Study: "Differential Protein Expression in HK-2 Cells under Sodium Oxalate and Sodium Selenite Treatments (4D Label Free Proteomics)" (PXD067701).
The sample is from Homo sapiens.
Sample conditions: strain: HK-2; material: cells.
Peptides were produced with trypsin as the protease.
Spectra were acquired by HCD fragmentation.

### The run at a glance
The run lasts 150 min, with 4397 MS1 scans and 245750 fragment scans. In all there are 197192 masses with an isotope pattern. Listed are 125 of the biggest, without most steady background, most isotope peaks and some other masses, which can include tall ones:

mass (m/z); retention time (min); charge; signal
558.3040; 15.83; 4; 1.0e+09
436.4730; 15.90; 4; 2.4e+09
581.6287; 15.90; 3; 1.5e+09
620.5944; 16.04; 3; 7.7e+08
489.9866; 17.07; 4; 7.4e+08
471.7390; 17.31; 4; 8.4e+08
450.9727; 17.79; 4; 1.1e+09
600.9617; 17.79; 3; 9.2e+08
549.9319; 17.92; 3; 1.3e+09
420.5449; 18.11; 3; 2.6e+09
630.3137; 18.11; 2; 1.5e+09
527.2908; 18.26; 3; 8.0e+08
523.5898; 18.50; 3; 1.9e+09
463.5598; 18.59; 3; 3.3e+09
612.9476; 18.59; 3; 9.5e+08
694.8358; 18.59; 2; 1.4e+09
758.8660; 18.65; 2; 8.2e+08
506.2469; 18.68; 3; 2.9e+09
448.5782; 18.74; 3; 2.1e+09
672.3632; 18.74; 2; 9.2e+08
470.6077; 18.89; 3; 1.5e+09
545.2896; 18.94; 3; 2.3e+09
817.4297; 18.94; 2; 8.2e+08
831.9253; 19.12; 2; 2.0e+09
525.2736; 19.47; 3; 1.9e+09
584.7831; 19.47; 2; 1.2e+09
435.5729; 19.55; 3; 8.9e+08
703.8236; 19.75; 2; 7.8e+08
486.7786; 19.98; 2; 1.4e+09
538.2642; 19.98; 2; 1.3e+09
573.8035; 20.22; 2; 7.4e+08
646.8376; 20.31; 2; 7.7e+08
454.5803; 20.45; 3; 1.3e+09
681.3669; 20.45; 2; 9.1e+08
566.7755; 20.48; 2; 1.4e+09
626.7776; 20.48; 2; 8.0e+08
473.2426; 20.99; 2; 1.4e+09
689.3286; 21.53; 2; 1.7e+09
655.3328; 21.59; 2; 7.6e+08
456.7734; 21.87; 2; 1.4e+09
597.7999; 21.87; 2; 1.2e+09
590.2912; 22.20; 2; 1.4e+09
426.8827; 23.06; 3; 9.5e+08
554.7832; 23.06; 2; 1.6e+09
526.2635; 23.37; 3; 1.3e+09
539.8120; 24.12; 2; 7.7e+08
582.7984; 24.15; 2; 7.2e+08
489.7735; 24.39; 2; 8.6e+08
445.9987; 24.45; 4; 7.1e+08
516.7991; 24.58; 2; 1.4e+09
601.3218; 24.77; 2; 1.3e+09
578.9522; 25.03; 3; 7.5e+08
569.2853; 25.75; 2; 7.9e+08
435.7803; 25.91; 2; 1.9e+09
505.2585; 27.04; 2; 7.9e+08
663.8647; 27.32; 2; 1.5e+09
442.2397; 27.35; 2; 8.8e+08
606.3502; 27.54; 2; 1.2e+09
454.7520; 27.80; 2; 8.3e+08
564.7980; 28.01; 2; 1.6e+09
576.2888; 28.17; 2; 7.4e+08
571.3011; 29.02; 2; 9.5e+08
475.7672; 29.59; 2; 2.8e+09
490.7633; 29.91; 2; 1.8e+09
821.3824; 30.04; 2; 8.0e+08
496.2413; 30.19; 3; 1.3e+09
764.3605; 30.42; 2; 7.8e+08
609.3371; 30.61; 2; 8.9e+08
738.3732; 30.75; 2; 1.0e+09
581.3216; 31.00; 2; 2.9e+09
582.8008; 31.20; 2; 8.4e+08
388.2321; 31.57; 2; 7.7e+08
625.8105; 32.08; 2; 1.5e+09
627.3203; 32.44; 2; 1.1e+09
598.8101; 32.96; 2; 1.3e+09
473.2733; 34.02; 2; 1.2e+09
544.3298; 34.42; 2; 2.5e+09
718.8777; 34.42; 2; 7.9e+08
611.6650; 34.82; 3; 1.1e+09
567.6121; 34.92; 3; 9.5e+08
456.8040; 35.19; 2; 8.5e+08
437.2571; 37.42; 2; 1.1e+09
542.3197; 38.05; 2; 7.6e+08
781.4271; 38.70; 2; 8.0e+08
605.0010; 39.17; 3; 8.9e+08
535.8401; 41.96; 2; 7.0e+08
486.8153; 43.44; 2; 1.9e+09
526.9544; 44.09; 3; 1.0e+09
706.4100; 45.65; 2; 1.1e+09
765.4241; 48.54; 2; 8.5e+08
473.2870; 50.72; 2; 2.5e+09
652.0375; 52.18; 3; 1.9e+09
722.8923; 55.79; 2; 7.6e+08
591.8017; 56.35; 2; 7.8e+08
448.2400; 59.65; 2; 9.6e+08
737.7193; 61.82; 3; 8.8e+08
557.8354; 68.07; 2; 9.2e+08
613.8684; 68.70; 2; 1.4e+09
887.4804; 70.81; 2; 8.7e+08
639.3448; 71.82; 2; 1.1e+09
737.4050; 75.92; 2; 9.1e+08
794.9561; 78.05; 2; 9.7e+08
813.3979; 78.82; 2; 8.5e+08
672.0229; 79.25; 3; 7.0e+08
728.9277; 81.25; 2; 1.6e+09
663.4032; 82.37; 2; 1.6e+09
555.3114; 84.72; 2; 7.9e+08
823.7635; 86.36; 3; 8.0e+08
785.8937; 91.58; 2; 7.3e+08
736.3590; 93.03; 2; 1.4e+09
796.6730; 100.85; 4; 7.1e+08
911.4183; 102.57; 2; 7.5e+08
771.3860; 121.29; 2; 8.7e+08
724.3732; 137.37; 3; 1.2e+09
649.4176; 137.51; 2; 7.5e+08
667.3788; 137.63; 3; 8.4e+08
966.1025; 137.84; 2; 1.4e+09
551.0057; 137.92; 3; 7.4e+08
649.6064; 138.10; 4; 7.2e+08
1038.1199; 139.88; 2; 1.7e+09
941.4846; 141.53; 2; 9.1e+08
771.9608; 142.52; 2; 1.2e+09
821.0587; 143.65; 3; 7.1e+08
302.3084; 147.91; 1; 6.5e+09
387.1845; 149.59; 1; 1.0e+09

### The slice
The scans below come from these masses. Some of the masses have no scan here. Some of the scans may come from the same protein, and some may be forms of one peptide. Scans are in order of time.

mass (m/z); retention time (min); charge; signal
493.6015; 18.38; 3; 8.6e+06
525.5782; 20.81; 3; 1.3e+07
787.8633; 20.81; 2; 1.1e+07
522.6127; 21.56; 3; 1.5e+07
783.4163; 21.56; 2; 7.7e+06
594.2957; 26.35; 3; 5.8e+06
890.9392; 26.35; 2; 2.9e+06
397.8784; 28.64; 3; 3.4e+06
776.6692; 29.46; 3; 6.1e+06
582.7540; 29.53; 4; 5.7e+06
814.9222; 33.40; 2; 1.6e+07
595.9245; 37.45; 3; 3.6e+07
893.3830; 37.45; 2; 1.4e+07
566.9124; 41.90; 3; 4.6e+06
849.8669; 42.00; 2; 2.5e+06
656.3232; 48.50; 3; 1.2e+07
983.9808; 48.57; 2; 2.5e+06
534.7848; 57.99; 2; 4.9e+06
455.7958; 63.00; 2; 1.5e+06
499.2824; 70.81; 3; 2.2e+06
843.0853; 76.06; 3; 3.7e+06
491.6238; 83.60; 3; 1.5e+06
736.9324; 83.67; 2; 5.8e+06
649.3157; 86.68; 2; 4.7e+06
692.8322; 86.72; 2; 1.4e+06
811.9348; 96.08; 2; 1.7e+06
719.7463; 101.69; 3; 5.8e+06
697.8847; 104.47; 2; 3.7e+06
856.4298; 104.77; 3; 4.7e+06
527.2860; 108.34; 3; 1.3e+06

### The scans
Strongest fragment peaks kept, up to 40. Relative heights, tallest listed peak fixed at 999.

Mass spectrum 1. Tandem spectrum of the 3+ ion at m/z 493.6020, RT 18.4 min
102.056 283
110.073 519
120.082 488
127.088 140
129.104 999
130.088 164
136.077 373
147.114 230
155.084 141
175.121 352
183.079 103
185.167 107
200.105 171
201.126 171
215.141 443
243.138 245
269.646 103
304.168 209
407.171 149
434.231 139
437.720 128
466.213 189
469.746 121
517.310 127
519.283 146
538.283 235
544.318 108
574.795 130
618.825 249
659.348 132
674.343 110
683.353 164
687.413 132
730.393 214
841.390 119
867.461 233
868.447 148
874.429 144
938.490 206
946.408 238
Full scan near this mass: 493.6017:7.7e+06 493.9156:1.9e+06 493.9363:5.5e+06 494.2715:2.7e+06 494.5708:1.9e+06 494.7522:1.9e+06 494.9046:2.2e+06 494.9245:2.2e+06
Fragment ions: y1 +R = 175.121, y4 +QQL = 544.318, y5 +D = 659.348, y6 +A = 730.393, y7 +H = 867.461, y7++ = 434.231, y8 +A = 938.490, y8++ = 469.746, y9++ +V = 519.283, y11++ +AQ = 618.825, y12++ +E = 683.353, b2 +LE = 243.138, y10-NH3++ = 574.795, y12-H2O++ = 674.343, a2 = 215.141, imm. E = 102.056, imm. H = 110.073
Call: LEAQVAHADQQLR
Conf.: 0.99

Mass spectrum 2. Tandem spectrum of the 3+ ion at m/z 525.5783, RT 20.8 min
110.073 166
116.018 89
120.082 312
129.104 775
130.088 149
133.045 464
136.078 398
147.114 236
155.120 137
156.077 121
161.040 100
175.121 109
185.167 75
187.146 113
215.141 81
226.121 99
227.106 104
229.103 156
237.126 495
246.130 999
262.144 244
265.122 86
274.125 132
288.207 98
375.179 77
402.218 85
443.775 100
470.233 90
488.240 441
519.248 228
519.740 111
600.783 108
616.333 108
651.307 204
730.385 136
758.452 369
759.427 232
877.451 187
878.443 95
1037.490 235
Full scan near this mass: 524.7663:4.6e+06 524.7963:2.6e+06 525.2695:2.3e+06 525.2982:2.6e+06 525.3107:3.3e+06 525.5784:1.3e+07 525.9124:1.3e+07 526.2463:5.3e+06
Fragment ions: y1 +K = 147.114, y2 +D = 262.144, y4 +PE = 488.240, y5 +K = 616.333, y6 +N = 730.385, y7 +F = 877.451, y8 +C(cam) = 1037.490, y8++ = 519.248, y9++ +Y = 600.783, y10++ +T = 651.307, b2 +C(cam)L = 274.125, b3 +T = 375.179, y1-H2O = 129.104, y1-NH3 = 130.088, y4-H2O = 470.233, a1 = 133.045, a2 = 246.130, int(LT-CO) = 187.146, int(LT) = 215.141, int(PE) = 227.106, int(TY-CO) = 237.126, int(TY) = 265.122, imm. F = 120.082, imm. Y = 136.078
Call: C(cam)LTYC(cam)FNKPEDK
Conf.: 0.99

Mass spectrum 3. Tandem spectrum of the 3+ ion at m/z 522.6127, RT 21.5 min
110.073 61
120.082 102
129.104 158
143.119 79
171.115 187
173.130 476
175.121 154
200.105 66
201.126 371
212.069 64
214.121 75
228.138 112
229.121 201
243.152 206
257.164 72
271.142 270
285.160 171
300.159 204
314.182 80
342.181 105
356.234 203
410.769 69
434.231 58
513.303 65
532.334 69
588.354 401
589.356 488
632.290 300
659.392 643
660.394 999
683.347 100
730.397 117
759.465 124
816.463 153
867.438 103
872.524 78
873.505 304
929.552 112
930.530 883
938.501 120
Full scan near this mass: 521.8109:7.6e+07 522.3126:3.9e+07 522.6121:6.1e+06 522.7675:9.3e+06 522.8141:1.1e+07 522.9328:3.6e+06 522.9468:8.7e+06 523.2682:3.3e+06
Compared with scan 1, this peptide measures about 87.03 Da heavier. The peaks in common include scan 1's y1, y6, y7++, y8 and y12++.
Fragment ions: y1 +R = 175.121, y6 = 730.397, y7 +H = 867.438, y7++ = 434.231, y8 +A = 938.501, y12++ = 683.347, b2 +SL = 201.126, a2 = 173.130, imm. H = 110.073
Call: SLEAQVAHADQQLR
Conf.: 0.90

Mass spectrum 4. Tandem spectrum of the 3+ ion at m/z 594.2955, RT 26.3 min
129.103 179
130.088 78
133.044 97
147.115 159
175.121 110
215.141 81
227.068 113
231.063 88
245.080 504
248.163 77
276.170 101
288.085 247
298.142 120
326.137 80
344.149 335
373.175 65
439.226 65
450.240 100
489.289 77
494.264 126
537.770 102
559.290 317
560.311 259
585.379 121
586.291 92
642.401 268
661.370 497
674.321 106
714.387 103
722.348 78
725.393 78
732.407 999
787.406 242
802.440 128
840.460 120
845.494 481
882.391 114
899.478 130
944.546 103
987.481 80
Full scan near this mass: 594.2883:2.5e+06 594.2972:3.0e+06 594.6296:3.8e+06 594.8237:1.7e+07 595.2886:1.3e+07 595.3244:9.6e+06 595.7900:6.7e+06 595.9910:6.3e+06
Fragment ions: y1 +R = 175.121, y5 = 585.379, y6 +G = 642.401, y7 +C(cam) = 802.440, y8 +P = 899.478, y8++ = 450.240, b7 = 722.348, b8 +C(cam) = 882.391, imm. C(cam) = 133.044
Call: EALHAAEC(cam)PC(cam)GPSLIR
Conf.: 0.90

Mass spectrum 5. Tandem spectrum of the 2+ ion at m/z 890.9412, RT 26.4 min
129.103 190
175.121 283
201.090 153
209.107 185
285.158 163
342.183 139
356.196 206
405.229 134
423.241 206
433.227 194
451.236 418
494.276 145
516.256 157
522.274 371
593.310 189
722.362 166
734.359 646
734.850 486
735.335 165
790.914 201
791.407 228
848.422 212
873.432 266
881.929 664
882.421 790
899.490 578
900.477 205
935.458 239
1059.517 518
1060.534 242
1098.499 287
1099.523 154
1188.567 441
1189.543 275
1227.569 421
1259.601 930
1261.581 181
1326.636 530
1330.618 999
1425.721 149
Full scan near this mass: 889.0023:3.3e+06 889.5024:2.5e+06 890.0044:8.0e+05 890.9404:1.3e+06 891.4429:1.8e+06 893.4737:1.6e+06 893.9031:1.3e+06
The same neutral mass as scan 4, in a different charge state and at about the same time. Shared peaks include scan 4's b7, y1 and y8.
Fragment ions: y1 +R = 175.121, y8 = 899.490, y9 +C(cam) = 1059.517, y10 +E = 1188.567, y11 +A = 1259.601, y13++ +HA = 734.359, b2 +EA = 201.090, b4 +LH = 451.236, b5 +A = 522.274, b6 +A = 593.310, b7 +E = 722.362, b4-H2O = 433.227, a4 = 423.241, a5 = 494.276, precursor-H2O++ = 881.929, precursor-NH3++ = 882.421, int(HA) = 209.107
Call: EALHAAEC(cam)PC(cam)GPSLIR
Conf.: 0.99

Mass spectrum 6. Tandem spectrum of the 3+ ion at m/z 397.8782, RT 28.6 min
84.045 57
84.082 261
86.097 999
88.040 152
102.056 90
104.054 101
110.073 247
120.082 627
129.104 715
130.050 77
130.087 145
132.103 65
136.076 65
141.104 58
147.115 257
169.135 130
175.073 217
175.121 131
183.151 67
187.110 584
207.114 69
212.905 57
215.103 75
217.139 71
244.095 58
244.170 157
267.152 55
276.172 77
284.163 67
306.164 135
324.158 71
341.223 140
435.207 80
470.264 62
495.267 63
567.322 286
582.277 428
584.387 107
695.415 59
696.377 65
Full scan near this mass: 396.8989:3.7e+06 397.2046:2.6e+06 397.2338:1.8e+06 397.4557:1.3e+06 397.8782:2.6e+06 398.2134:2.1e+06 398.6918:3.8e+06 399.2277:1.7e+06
Fragment ions: y1 +K = 147.115, y2 +P = 244.170, y3++ +E = 187.110, y4 +P = 470.264, y5 +P = 567.322, y5++ = 284.163, y6 +K = 695.415, y1-H2O = 129.104, y1-NH3 = 130.087, a1 = 88.040, a2 = 175.073, int(PPE) = 324.158, imm. E-H2O = 84.045, imm. K-NH3 = 84.082, imm. E = 102.056, imm. F = 120.082
Call: DSFFKPPEPK
Conf.: 0.99

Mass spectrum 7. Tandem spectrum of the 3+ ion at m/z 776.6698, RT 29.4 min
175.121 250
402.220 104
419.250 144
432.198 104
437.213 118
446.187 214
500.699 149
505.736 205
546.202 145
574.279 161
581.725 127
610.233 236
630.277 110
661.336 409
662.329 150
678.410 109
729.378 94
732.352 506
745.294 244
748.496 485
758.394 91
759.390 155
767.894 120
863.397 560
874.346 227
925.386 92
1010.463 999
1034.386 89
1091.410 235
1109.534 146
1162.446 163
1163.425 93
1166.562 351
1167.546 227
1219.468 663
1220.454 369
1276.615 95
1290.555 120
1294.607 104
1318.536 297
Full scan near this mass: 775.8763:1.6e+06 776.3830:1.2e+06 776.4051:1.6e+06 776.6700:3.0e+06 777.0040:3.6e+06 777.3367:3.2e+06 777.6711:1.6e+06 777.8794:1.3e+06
Fragment ions: y1 +R = 175.121, y3 +FD = 437.213, y4 +H = 574.279, y6 +AS = 732.352, y7 +M = 863.397, y7++ = 432.198, y8 +F = 1010.463, y8++ = 505.736, y9 +V = 1109.534, y10 +G = 1166.562, y12 +GA = 1294.607, b3 +REC(cam) = 446.187, b5 +PS = 630.277, b6 +D = 745.294, b7 +E = 874.346, b8 +C(cam) = 1034.386, b9 +G = 1091.410, b9++ = 546.202, b10 +A = 1162.446, b10++ = 581.725, b11 +G = 1219.468, b11++ = 610.233, b12 +V = 1318.536, y12-H2O = 1276.615
Call: REC(cam)PSDEC(cam)GAGVFMASHFDR
Conf.: 0.99

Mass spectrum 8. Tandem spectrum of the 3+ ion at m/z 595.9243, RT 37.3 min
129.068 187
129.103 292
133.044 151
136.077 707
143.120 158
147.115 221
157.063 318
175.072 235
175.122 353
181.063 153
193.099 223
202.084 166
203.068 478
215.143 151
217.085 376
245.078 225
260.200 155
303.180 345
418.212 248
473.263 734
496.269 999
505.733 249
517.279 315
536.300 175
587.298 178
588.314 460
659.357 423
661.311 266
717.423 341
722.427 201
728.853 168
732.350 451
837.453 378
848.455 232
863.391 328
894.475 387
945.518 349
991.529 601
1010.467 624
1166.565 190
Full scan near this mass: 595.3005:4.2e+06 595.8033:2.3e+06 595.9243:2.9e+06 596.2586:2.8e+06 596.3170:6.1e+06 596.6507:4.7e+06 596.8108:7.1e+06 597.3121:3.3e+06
Compared with scan 7, this peptide measures about 542.24 Da lighter. The peaks in common include scan 7's y1, y6, y7, y8, y8++ and y10.
Fragment ions: y1 +R = 175.122, y5 = 661.311, y6 +A = 732.350, y7 +M = 863.391, y8 +F = 1010.467, y8++ = 505.733, y10 +GV = 1166.565, b2 +SD = 203.068, a2 = 175.072, imm. C(cam) = 133.044
Call: SDEC(cam)GAGVFMASHFDR
Conf.: 0.90

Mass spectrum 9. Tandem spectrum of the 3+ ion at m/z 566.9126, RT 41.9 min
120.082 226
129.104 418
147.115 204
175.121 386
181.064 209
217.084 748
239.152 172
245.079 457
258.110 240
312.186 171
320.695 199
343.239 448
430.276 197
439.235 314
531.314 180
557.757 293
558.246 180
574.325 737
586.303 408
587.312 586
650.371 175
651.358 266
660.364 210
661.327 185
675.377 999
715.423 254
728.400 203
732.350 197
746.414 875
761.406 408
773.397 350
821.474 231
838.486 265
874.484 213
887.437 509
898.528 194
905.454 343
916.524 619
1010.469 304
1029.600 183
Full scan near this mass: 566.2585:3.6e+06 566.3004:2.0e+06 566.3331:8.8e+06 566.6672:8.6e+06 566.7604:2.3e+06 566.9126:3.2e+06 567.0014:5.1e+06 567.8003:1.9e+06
Fragment ions: y1 +R = 175.121, y6 = 732.350, y8 +FM = 1010.469, b2 +DE = 245.079, a2 = 217.084, imm. F = 120.082
Call: DEC(cam)GAGVFMASHFDR
Conf.: 0.35

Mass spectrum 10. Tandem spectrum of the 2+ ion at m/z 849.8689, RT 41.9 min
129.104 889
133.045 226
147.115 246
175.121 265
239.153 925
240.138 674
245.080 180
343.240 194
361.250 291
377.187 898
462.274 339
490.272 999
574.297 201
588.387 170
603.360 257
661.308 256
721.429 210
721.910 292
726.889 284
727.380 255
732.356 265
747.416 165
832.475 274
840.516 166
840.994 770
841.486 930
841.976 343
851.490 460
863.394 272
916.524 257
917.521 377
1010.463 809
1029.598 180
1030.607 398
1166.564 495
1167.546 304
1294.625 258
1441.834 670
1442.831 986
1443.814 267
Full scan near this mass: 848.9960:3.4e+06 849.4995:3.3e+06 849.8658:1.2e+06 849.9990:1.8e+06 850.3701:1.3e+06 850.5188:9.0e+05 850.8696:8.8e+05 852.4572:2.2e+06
Relative to scan 8, the neutral mass is about 87.03 Da lighter. Shared peaks include scan 8's y1, y5, y6, y7, y8 and y10.
Fragment ions: y1 +R = 175.121, y5 = 661.308, y6 +A = 732.356, y7 +M = 863.394, y8 +F = 1010.463, y10 +GV = 1166.564, y12 +GA = 1294.625, b2 +DE = 245.080, imm. C(cam) = 133.045
Call: DEC(cam)GAGVFMASHFDR
Conf.: 0.99

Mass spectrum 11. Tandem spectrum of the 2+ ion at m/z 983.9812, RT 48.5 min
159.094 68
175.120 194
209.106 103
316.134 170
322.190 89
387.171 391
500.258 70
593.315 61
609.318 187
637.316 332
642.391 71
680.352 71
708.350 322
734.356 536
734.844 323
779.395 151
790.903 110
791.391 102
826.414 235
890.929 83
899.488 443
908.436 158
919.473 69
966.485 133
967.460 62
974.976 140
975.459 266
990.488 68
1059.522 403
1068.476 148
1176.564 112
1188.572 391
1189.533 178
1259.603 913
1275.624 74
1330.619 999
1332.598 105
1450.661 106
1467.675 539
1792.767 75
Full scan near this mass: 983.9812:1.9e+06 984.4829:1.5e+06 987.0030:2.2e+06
Relative to scan 5, the neutral mass is about 186.08 Da heavier. The peaks in common include scan 5's y1, y8, y9, y10, y11 and y13++. Moved by the same mass: scan 5's b2 to 387.171 (b3 here), b4 to 637.316 (b5 here), b5 to 708.350 (b6 here), b6 to 779.395 (b7 here), b7 to 908.436 (b8 here).
Fragment ions: y1 +R = 175.120, y6 = 642.391, y8 +PC(cam) = 899.488, y9 +C(cam) = 1059.522, y10 +E = 1188.572, y11 +A = 1259.603, y12 +A = 1330.619, y13 +H = 1467.675, y13++ = 734.356, y14++ +L = 790.903, y15++ +A = 826.414, y16++ +E = 890.929, b2 +WE = 316.134, b3 +A = 387.171, b4 +L = 500.258, b5 +H = 637.316, b6 +A = 708.350, b7 +A = 779.395, b8 +E = 908.436, b9 +C(cam) = 1068.476, y13-NH3 = 1450.661, a5 = 609.318, precursor-H2O++ = 974.976, precursor-NH3++ = 975.459, int(HA) = 209.106, int(ALH) = 322.190, imm. W = 159.094
Call: WEALHAAEC(cam)PC(cam)GPSLIR
Conf.: 0.99

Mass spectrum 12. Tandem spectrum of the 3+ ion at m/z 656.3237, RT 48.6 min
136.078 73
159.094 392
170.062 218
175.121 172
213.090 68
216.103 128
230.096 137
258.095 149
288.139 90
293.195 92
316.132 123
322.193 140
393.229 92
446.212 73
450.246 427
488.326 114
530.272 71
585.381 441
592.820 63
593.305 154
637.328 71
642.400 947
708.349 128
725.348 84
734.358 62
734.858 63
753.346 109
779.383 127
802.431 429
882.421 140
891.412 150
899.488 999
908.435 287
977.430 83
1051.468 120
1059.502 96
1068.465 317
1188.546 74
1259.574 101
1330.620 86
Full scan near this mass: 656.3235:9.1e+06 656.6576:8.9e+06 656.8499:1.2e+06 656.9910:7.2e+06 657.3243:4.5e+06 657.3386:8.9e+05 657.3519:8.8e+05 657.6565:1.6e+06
The same neutral mass as scan 11, at another charge and at about the same time. Recurring here: scan 11's b9, y1, y6, y8, y9, y10, y12 and y13++.
Fragment ions: y1 +R = 175.121, y4 +SLI = 488.326, y5 +P = 585.381, y5++ = 293.195, y6 +G = 642.400, y7 +C(cam) = 802.431, y8 +P = 899.488, y8++ = 450.246, y9 +C(cam) = 1059.502, y9++ = 530.272, y10 +E = 1188.546, y11 +A = 1259.574, y12 +A = 1330.620, y13++ +H = 734.358, b2 +WE = 316.132, b5 +ALH = 637.328, b6 +A = 708.349, b7 +A = 779.383, b8 +E = 908.435, b9 +C(cam) = 1068.465, y13-H2O++ = 725.348, y16-NH3++ = 882.421, a2 = 288.139, int(C(cam)P-CO) = 230.096, int(C(cam)P) = 258.095, int(ALHA) = 393.229, imm. W = 159.094, y13++ isotope = 734.858
Call: WEALHAAEC(cam)PC(cam)GPSLIR
Conf.: 0.99

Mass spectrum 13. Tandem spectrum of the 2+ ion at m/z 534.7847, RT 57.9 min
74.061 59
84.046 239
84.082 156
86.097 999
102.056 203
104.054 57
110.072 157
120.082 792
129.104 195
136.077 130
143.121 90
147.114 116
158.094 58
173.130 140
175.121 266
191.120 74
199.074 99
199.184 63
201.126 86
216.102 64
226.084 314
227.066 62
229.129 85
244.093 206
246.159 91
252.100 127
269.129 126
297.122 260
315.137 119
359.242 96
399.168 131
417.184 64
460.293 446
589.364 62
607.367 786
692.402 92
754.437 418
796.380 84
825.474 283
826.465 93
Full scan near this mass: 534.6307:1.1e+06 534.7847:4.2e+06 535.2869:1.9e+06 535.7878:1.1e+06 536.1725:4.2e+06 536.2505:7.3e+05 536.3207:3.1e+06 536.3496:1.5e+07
Fragment ions: y1 +R = 175.121, y2 +A = 246.159, y3 +L = 359.242, y4 +T = 460.293, y5 +F = 607.367, y6 +F = 754.437, y7 +A = 825.474, b2 +EN = 244.093, b3 +A = 315.137, y1-NH3 = 158.094, y2-NH3 = 229.129, y5-H2O = 589.364, b2-H2O = 226.084, b2-NH3 = 227.066, b3-H2O = 297.122, a1 = 102.056, a2 = 216.102, imm. T = 74.061, imm. E-H2O = 84.046, imm. L/I = 86.097, imm. F = 120.082
Call: ENAFFTLAR
Conf.: 0.99

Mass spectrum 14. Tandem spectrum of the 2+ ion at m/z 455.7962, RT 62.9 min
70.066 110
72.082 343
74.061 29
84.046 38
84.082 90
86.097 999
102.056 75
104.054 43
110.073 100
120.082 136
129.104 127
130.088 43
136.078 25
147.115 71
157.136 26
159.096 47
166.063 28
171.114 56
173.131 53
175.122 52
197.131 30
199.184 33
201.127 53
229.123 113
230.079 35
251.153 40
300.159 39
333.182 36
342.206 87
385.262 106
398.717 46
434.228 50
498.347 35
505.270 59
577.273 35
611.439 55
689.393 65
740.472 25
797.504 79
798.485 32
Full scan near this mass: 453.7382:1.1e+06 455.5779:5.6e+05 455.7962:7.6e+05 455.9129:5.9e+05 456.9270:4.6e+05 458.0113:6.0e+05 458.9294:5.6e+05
Fragment ions: y1 +R = 175.122, y3 +PL = 385.262, y4 +I = 498.347, y5 +L = 611.439, y6 +E = 740.472, y7 +G = 797.504, b2 +LG = 171.114, b3 +E = 300.159, imm. P = 70.066, imm. E-H2O = 84.046, imm. L/I = 86.097, imm. E = 102.056
Call: LGELIPLR
Conf.: 0.65

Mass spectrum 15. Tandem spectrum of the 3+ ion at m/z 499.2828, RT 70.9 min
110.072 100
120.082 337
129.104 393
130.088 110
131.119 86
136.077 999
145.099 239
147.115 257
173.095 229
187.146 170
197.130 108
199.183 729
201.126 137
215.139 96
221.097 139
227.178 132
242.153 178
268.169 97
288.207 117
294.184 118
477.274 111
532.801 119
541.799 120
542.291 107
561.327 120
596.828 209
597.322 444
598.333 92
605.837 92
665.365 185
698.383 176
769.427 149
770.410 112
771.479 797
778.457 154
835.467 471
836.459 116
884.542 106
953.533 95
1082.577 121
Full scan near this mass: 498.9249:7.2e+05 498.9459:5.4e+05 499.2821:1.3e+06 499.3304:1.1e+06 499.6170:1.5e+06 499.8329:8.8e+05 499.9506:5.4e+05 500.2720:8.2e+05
Fragment ions: y1 +K = 147.115, y5 = 561.327, y6 +H = 698.383, y7 +A = 769.427, y9 +AL = 953.533, y9++ = 477.274, y10 +E = 1082.577, y10++ = 541.799, y11++ +Q = 605.837, b2 +AT = 173.095, y1-H2O = 129.104, y1-NH3 = 130.088, y10-H2O++ = 532.801, y11-H2O++ = 596.828, y11-NH3++ = 597.322, b3-H2O = 268.169, a2 = 145.099, imm. H = 110.072
Call: ATLQEALAHALTEK
Conf.: 0.99

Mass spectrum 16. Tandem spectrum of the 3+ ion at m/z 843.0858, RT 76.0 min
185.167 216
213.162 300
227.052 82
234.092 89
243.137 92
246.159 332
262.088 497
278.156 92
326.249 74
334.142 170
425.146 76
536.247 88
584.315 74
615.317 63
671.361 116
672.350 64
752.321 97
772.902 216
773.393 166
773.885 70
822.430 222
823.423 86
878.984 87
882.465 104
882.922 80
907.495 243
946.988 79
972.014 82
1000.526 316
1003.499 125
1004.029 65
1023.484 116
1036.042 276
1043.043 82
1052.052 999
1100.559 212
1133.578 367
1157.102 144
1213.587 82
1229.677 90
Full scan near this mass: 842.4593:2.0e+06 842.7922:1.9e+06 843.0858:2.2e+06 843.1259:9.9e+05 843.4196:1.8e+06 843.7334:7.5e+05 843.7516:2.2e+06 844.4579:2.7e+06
Fragment ions: y2 +MK = 278.156, y4 +EE = 536.247, y6 +TD = 752.321, y9 +GTI = 1023.484, y16++ = 882.465, y17++ +E = 946.988, y18++ +L = 1003.499, y19++ +P = 1052.052, y20++ +Y = 1133.578, y21++ +C(cam) = 1213.587, b2 +TC(cam) = 262.088, b3 +Y = 425.146, y19-H2O++ = 1043.043, b15-NH3++ = 823.423, a2 = 234.092
Call: TC(cam)YPLESRPSLSLGTITDEEMK
Conf.: 0.90

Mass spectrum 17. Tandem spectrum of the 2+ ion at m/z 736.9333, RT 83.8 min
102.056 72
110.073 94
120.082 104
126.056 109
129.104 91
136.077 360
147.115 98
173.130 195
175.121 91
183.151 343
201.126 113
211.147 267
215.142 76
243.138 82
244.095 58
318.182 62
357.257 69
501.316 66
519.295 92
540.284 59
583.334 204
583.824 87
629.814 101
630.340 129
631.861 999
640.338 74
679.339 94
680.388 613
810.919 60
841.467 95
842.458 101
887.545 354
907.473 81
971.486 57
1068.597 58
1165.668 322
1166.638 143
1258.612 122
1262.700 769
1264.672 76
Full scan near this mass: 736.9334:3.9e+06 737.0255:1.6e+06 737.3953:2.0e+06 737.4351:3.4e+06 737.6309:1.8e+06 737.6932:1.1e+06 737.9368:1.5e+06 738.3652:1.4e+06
Fragment ions: y1 +R = 175.121, y8 = 841.467, y11 +GGL = 1068.597, y12 +P = 1165.668, y12++ = 583.334, y13 +P = 1262.700, y13++ = 631.861, y14++ +P = 680.388, b2 +LP = 211.147, b6 = 519.295, a2 = 183.151
Call: LPPPGGLGGPWVAVR
Conf.: 0.99

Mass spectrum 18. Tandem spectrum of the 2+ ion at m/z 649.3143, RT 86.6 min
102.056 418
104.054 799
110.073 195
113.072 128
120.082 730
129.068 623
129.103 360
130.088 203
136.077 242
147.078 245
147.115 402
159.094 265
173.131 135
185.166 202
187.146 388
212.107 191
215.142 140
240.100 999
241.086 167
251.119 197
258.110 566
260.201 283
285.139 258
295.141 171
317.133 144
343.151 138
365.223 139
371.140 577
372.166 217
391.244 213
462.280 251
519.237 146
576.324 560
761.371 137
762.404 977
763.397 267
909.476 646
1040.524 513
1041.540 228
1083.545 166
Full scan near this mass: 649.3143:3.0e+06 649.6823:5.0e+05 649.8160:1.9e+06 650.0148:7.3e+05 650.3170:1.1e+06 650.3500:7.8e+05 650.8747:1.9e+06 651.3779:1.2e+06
Fragment ions: y1 +K = 147.115, y2 +L = 260.201, y3 +M = 391.244, y4 +A = 462.280, y5 +N = 576.324, y6 +W = 762.404, y7 +F = 909.476, y8 +M = 1040.524, b2 +EQ = 258.110, y1-H2O = 129.103, y1-NH3 = 130.088, b2-H2O = 240.100, b2-NH3 = 241.086, b3-H2O = 371.140, a1 = 102.056, int(NAM) = 317.133, imm. M = 104.054, imm. F = 120.082, imm. W = 159.094
Call: EQMFWNAMLK
Conf.: 0.99

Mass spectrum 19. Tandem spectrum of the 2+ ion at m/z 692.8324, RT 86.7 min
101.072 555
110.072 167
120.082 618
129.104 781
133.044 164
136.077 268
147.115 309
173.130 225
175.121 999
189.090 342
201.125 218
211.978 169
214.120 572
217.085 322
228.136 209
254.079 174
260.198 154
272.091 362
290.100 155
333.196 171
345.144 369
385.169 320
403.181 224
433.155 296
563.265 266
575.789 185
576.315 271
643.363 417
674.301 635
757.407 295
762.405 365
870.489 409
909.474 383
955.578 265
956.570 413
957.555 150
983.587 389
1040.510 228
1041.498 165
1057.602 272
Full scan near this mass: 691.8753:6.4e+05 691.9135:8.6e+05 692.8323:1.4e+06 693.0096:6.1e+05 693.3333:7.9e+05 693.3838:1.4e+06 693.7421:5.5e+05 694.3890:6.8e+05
Compared with scan 18, the neutral mass is about 87.04 Da heavier. Shared peaks include that scan's y1, y2, y5, y6, y7 and y8. Moved by the same mass: scan 18's b2 to 345.144 (b3 here).
Fragment ions: y1 +K = 147.115, y2 +L = 260.198, y5 +NAM = 576.315, y6 +W = 762.405, y7 +F = 909.474, y8 +M = 1040.510, b2 +SE = 217.085, b3 +Q = 345.144, y1-H2O = 129.104, a2 = 189.090, imm. Q = 101.072, imm. F = 120.082
Call: SEQMFWNAMLK
Conf.: 0.99

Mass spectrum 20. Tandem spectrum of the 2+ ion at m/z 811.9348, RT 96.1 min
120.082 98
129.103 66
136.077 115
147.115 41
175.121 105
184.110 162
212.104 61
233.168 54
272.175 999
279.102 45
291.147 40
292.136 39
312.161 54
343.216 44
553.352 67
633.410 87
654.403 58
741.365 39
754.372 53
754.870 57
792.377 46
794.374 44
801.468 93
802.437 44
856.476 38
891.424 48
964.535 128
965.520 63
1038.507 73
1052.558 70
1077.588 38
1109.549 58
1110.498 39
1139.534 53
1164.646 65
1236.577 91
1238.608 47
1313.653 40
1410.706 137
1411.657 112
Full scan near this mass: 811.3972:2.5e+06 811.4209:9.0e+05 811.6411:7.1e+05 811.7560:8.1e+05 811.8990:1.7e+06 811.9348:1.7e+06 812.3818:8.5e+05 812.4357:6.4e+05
Fragment ions: y1 +R = 175.121, y3 +PA = 343.216, y5 +PI = 553.352, y6 +T = 654.403, y7 +F = 801.468, y8 +Y = 964.535, y10 +SL = 1164.646, b3-H2O = 312.161, imm. F = 120.082, imm. Y = 136.077
Call: ESLESLYFTPIPAR
Conf.: 0.98

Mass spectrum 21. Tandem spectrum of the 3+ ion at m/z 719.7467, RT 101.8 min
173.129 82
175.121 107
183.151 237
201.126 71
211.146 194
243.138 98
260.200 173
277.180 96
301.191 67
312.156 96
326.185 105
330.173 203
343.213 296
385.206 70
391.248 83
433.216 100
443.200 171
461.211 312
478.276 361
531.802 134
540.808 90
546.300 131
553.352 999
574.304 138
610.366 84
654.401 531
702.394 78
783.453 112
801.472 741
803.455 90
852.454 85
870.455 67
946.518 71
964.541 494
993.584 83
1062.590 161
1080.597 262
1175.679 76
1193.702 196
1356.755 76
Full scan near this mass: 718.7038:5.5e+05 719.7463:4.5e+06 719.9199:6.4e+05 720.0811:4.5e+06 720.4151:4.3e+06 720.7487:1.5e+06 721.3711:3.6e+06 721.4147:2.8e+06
Against scan 20, the neutral mass is about 534.36 Da heavier. The peaks in common include that scan's y1, y3, y5, y6, y7 and y8.
Fragment ions: y1 +R = 175.121, y3 +PA = 343.213, y5 +PI = 553.352, y5++ = 277.180, y6 +T = 654.401, y7 +F = 801.472, y8 +Y = 964.541, b2 +LP = 211.146, b10 = 1080.597, b10++ = 540.808, b11 +L = 1193.702, b12 +Y = 1356.755, y3-NH3 = 326.185, y7-H2O = 783.453, y8-H2O = 946.518, b10-H2O = 1062.590, b10-H2O++ = 531.802, b11-H2O = 1175.679, a2 = 183.151, int(SL-CO) = 173.129, int(SL) = 201.126, int(LE) = 243.138, int(ESL) = 330.173
Call: LPPKVESLESLYFTPIPAR
Conf.: 0.90

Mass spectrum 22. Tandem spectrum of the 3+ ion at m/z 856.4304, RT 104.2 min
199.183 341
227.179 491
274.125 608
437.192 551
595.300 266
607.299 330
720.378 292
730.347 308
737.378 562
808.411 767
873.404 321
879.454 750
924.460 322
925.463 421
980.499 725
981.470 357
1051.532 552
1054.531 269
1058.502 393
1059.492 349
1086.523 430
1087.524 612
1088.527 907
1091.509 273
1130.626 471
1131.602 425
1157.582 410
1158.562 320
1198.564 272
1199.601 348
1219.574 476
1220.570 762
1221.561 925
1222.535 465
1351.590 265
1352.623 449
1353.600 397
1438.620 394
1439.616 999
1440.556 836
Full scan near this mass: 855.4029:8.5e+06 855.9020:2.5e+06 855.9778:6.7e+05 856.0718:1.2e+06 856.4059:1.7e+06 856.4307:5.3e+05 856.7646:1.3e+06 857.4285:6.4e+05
Fragment ions: y6 = 730.347, y9 +NEL = 1086.523, y10 +L = 1199.601, b9 = 1054.531, y18-NH3++ = 1058.502, b20-H2O++ = 1158.562
Call: EFASHLQQLQDALNELTEEHSK
Conf.: 0.60

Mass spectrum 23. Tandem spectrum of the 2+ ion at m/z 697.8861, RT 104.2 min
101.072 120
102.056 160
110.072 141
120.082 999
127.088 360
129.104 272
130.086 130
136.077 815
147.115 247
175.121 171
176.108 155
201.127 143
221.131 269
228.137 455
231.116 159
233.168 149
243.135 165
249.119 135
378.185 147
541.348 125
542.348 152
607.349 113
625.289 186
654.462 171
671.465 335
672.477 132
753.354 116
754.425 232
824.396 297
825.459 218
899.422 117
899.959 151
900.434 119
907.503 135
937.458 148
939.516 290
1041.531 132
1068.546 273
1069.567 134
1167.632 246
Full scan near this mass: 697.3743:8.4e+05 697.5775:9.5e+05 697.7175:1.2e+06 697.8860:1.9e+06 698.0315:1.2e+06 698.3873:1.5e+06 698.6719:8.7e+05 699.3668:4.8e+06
Against scan 13, this peptide measures about 326.20 Da heavier. Shared peaks include scan 13's y1, y6 and y7.
Fragment ions: y1 +R = 175.121, y5 = 607.349, y6 +F = 754.425, y7 +A = 825.459, y8 +N = 939.516, y9 +E = 1068.546, y10 +V = 1167.632, b2 +IN = 228.137, imm. E = 102.056, imm. F = 120.082
Call: INVENAFFTLAR
Conf.: 0.99

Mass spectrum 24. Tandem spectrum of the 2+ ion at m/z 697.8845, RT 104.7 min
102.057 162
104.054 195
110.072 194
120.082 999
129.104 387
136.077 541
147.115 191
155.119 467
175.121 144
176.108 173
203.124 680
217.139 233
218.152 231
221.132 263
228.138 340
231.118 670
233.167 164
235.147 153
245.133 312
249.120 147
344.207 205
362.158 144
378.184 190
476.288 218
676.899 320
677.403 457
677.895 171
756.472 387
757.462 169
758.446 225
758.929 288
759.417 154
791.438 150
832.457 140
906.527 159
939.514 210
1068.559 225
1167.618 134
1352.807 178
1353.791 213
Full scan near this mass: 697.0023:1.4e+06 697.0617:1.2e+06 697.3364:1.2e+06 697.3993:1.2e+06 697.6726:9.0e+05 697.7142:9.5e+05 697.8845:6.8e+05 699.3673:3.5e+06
Same precursor as scan 23 and at about the same time. Recurring here: that scan's b2, y1, y8, y9 and y10.
Fragment ions: y1 +R = 175.121, y8 = 939.514, y9 +E = 1068.559, y10 +V = 1167.618, b2 +IN = 228.138, imm. E = 102.057, imm. F = 120.082
Call: INVENAFFTLAR
Conf.: 0.65

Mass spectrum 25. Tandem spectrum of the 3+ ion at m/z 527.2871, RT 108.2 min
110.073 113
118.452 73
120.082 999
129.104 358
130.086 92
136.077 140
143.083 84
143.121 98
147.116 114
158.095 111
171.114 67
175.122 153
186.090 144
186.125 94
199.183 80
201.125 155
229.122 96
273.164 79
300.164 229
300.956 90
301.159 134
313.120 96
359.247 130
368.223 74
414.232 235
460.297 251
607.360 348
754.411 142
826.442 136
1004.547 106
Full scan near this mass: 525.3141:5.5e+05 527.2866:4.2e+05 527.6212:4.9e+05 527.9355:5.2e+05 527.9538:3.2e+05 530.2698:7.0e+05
Compared with scan 13, this peptide measures about 511.28 Da heavier. Recurring here: scan 13's y1, y3, y4 and y5.
Fragment ions: y1 +R = 175.122, y3 +LA = 359.247, y4 +T = 460.297, y5 +F = 607.360, b2 +AN = 186.090, a2 = 158.095, int(VE-CO) = 201.125, int(VE) = 229.122, imm. F = 120.082
Call: ANINVENAFFTLAR
Conf.: 0.90

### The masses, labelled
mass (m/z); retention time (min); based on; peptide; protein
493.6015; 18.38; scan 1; LEAQVAHADQQLR; NUMA1
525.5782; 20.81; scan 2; C(cam)LTYC(cam)FNKPEDK; RPS27A
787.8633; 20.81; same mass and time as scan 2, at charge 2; C(cam)LTYC(cam)FNKPEDK; RPS27A
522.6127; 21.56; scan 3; SLEAQVAHADQQLR; NUMA1
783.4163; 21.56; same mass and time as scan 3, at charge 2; SLEAQVAHADQQLR; NUMA1
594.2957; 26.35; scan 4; EALHAAEC(cam)PC(cam)GPSLIR; HCCS
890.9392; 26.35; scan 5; EALHAAEC(cam)PC(cam)GPSLIR; HCCS
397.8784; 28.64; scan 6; DSFFKPPEPK; YAP1
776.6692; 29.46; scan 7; REC(cam)PSDEC(cam)GAGVFMASHFDR; RPS27A
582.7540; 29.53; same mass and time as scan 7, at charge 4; REC(cam)PSDEC(cam)GAGVFMASHFDR; RPS27A
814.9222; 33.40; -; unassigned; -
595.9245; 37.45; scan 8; SDEC(cam)GAGVFMASHFDR; RPS27A
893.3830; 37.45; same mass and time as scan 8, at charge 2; SDEC(cam)GAGVFMASHFDR; RPS27A
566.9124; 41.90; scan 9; DEC(cam)GAGVFMASHFDR (only a guess); RPS27A, if the peptide is right
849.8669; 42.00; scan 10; DEC(cam)GAGVFMASHFDR; RPS27A
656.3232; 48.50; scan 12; WEALHAAEC(cam)PC(cam)GPSLIR; HCCS
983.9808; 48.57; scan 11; WEALHAAEC(cam)PC(cam)GPSLIR; HCCS
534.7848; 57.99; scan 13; ENAFFTLAR; RAB8A
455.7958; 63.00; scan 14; LGELIPLR (uncertain); NUMA1, if the peptide is right
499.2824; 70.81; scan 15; ATLQEALAHALTEK; NUMA1
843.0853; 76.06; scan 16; TC(cam)YPLESRPSLSLGTITDEEMK; NUMA1
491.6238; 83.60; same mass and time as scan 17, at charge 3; LPPPGGLGGPWVAVR; NAT14
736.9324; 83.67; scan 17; LPPPGGLGGPWVAVR; NAT14
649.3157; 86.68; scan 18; EQMFWNAMLK; HCCS
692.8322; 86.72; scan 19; SEQMFWNAMLK; HCCS
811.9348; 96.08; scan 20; ESLESLYFTPIPAR; NUMA1
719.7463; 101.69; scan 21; LPPKVESLESLYFTPIPAR; NUMA1
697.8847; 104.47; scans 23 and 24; INVENAFFTLAR; RAB8A
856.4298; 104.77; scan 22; EFASHLQQLQDALNELTEEHSK (uncertain); NUMA1, if the peptide is right
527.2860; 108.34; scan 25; ANINVENAFFTLAR; RAB8A

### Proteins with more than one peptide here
- Scans 1, 3, 15, 16, 20 and 21: 6 peptides of Nuclear mitotic apparatus protein 1 (NUMA1, Q14980). These scans cover residues 1046-1059, 1682-1695, 1763-1781 and 1936-1957 of its 2115 residues. Scans 14 and 22 may belong here too.
- Scans 2, 7, 8 and 10: 4 peptides of Ubiquitin-ribosomal protein eS31 fusion protein (RPS27A, P62979). These scans cover residues 119-138 and 145-156 of its 156 residues. Scan 9 may belong here too.
- Scans 4, 5, 11, 12, 18 and 19: 4 peptides of Holocytochrome c-type synthase (HCCS, P53701). These scans cover residues 122-132 and 168-184 of its 268 residues.
- Scans 13, 23 and 25: 3 peptides of Ras-related protein Rab-8A (RAB8A, P61006). These scans cover residues 154-167 of its 207 residues. Scan 24 may belong here too.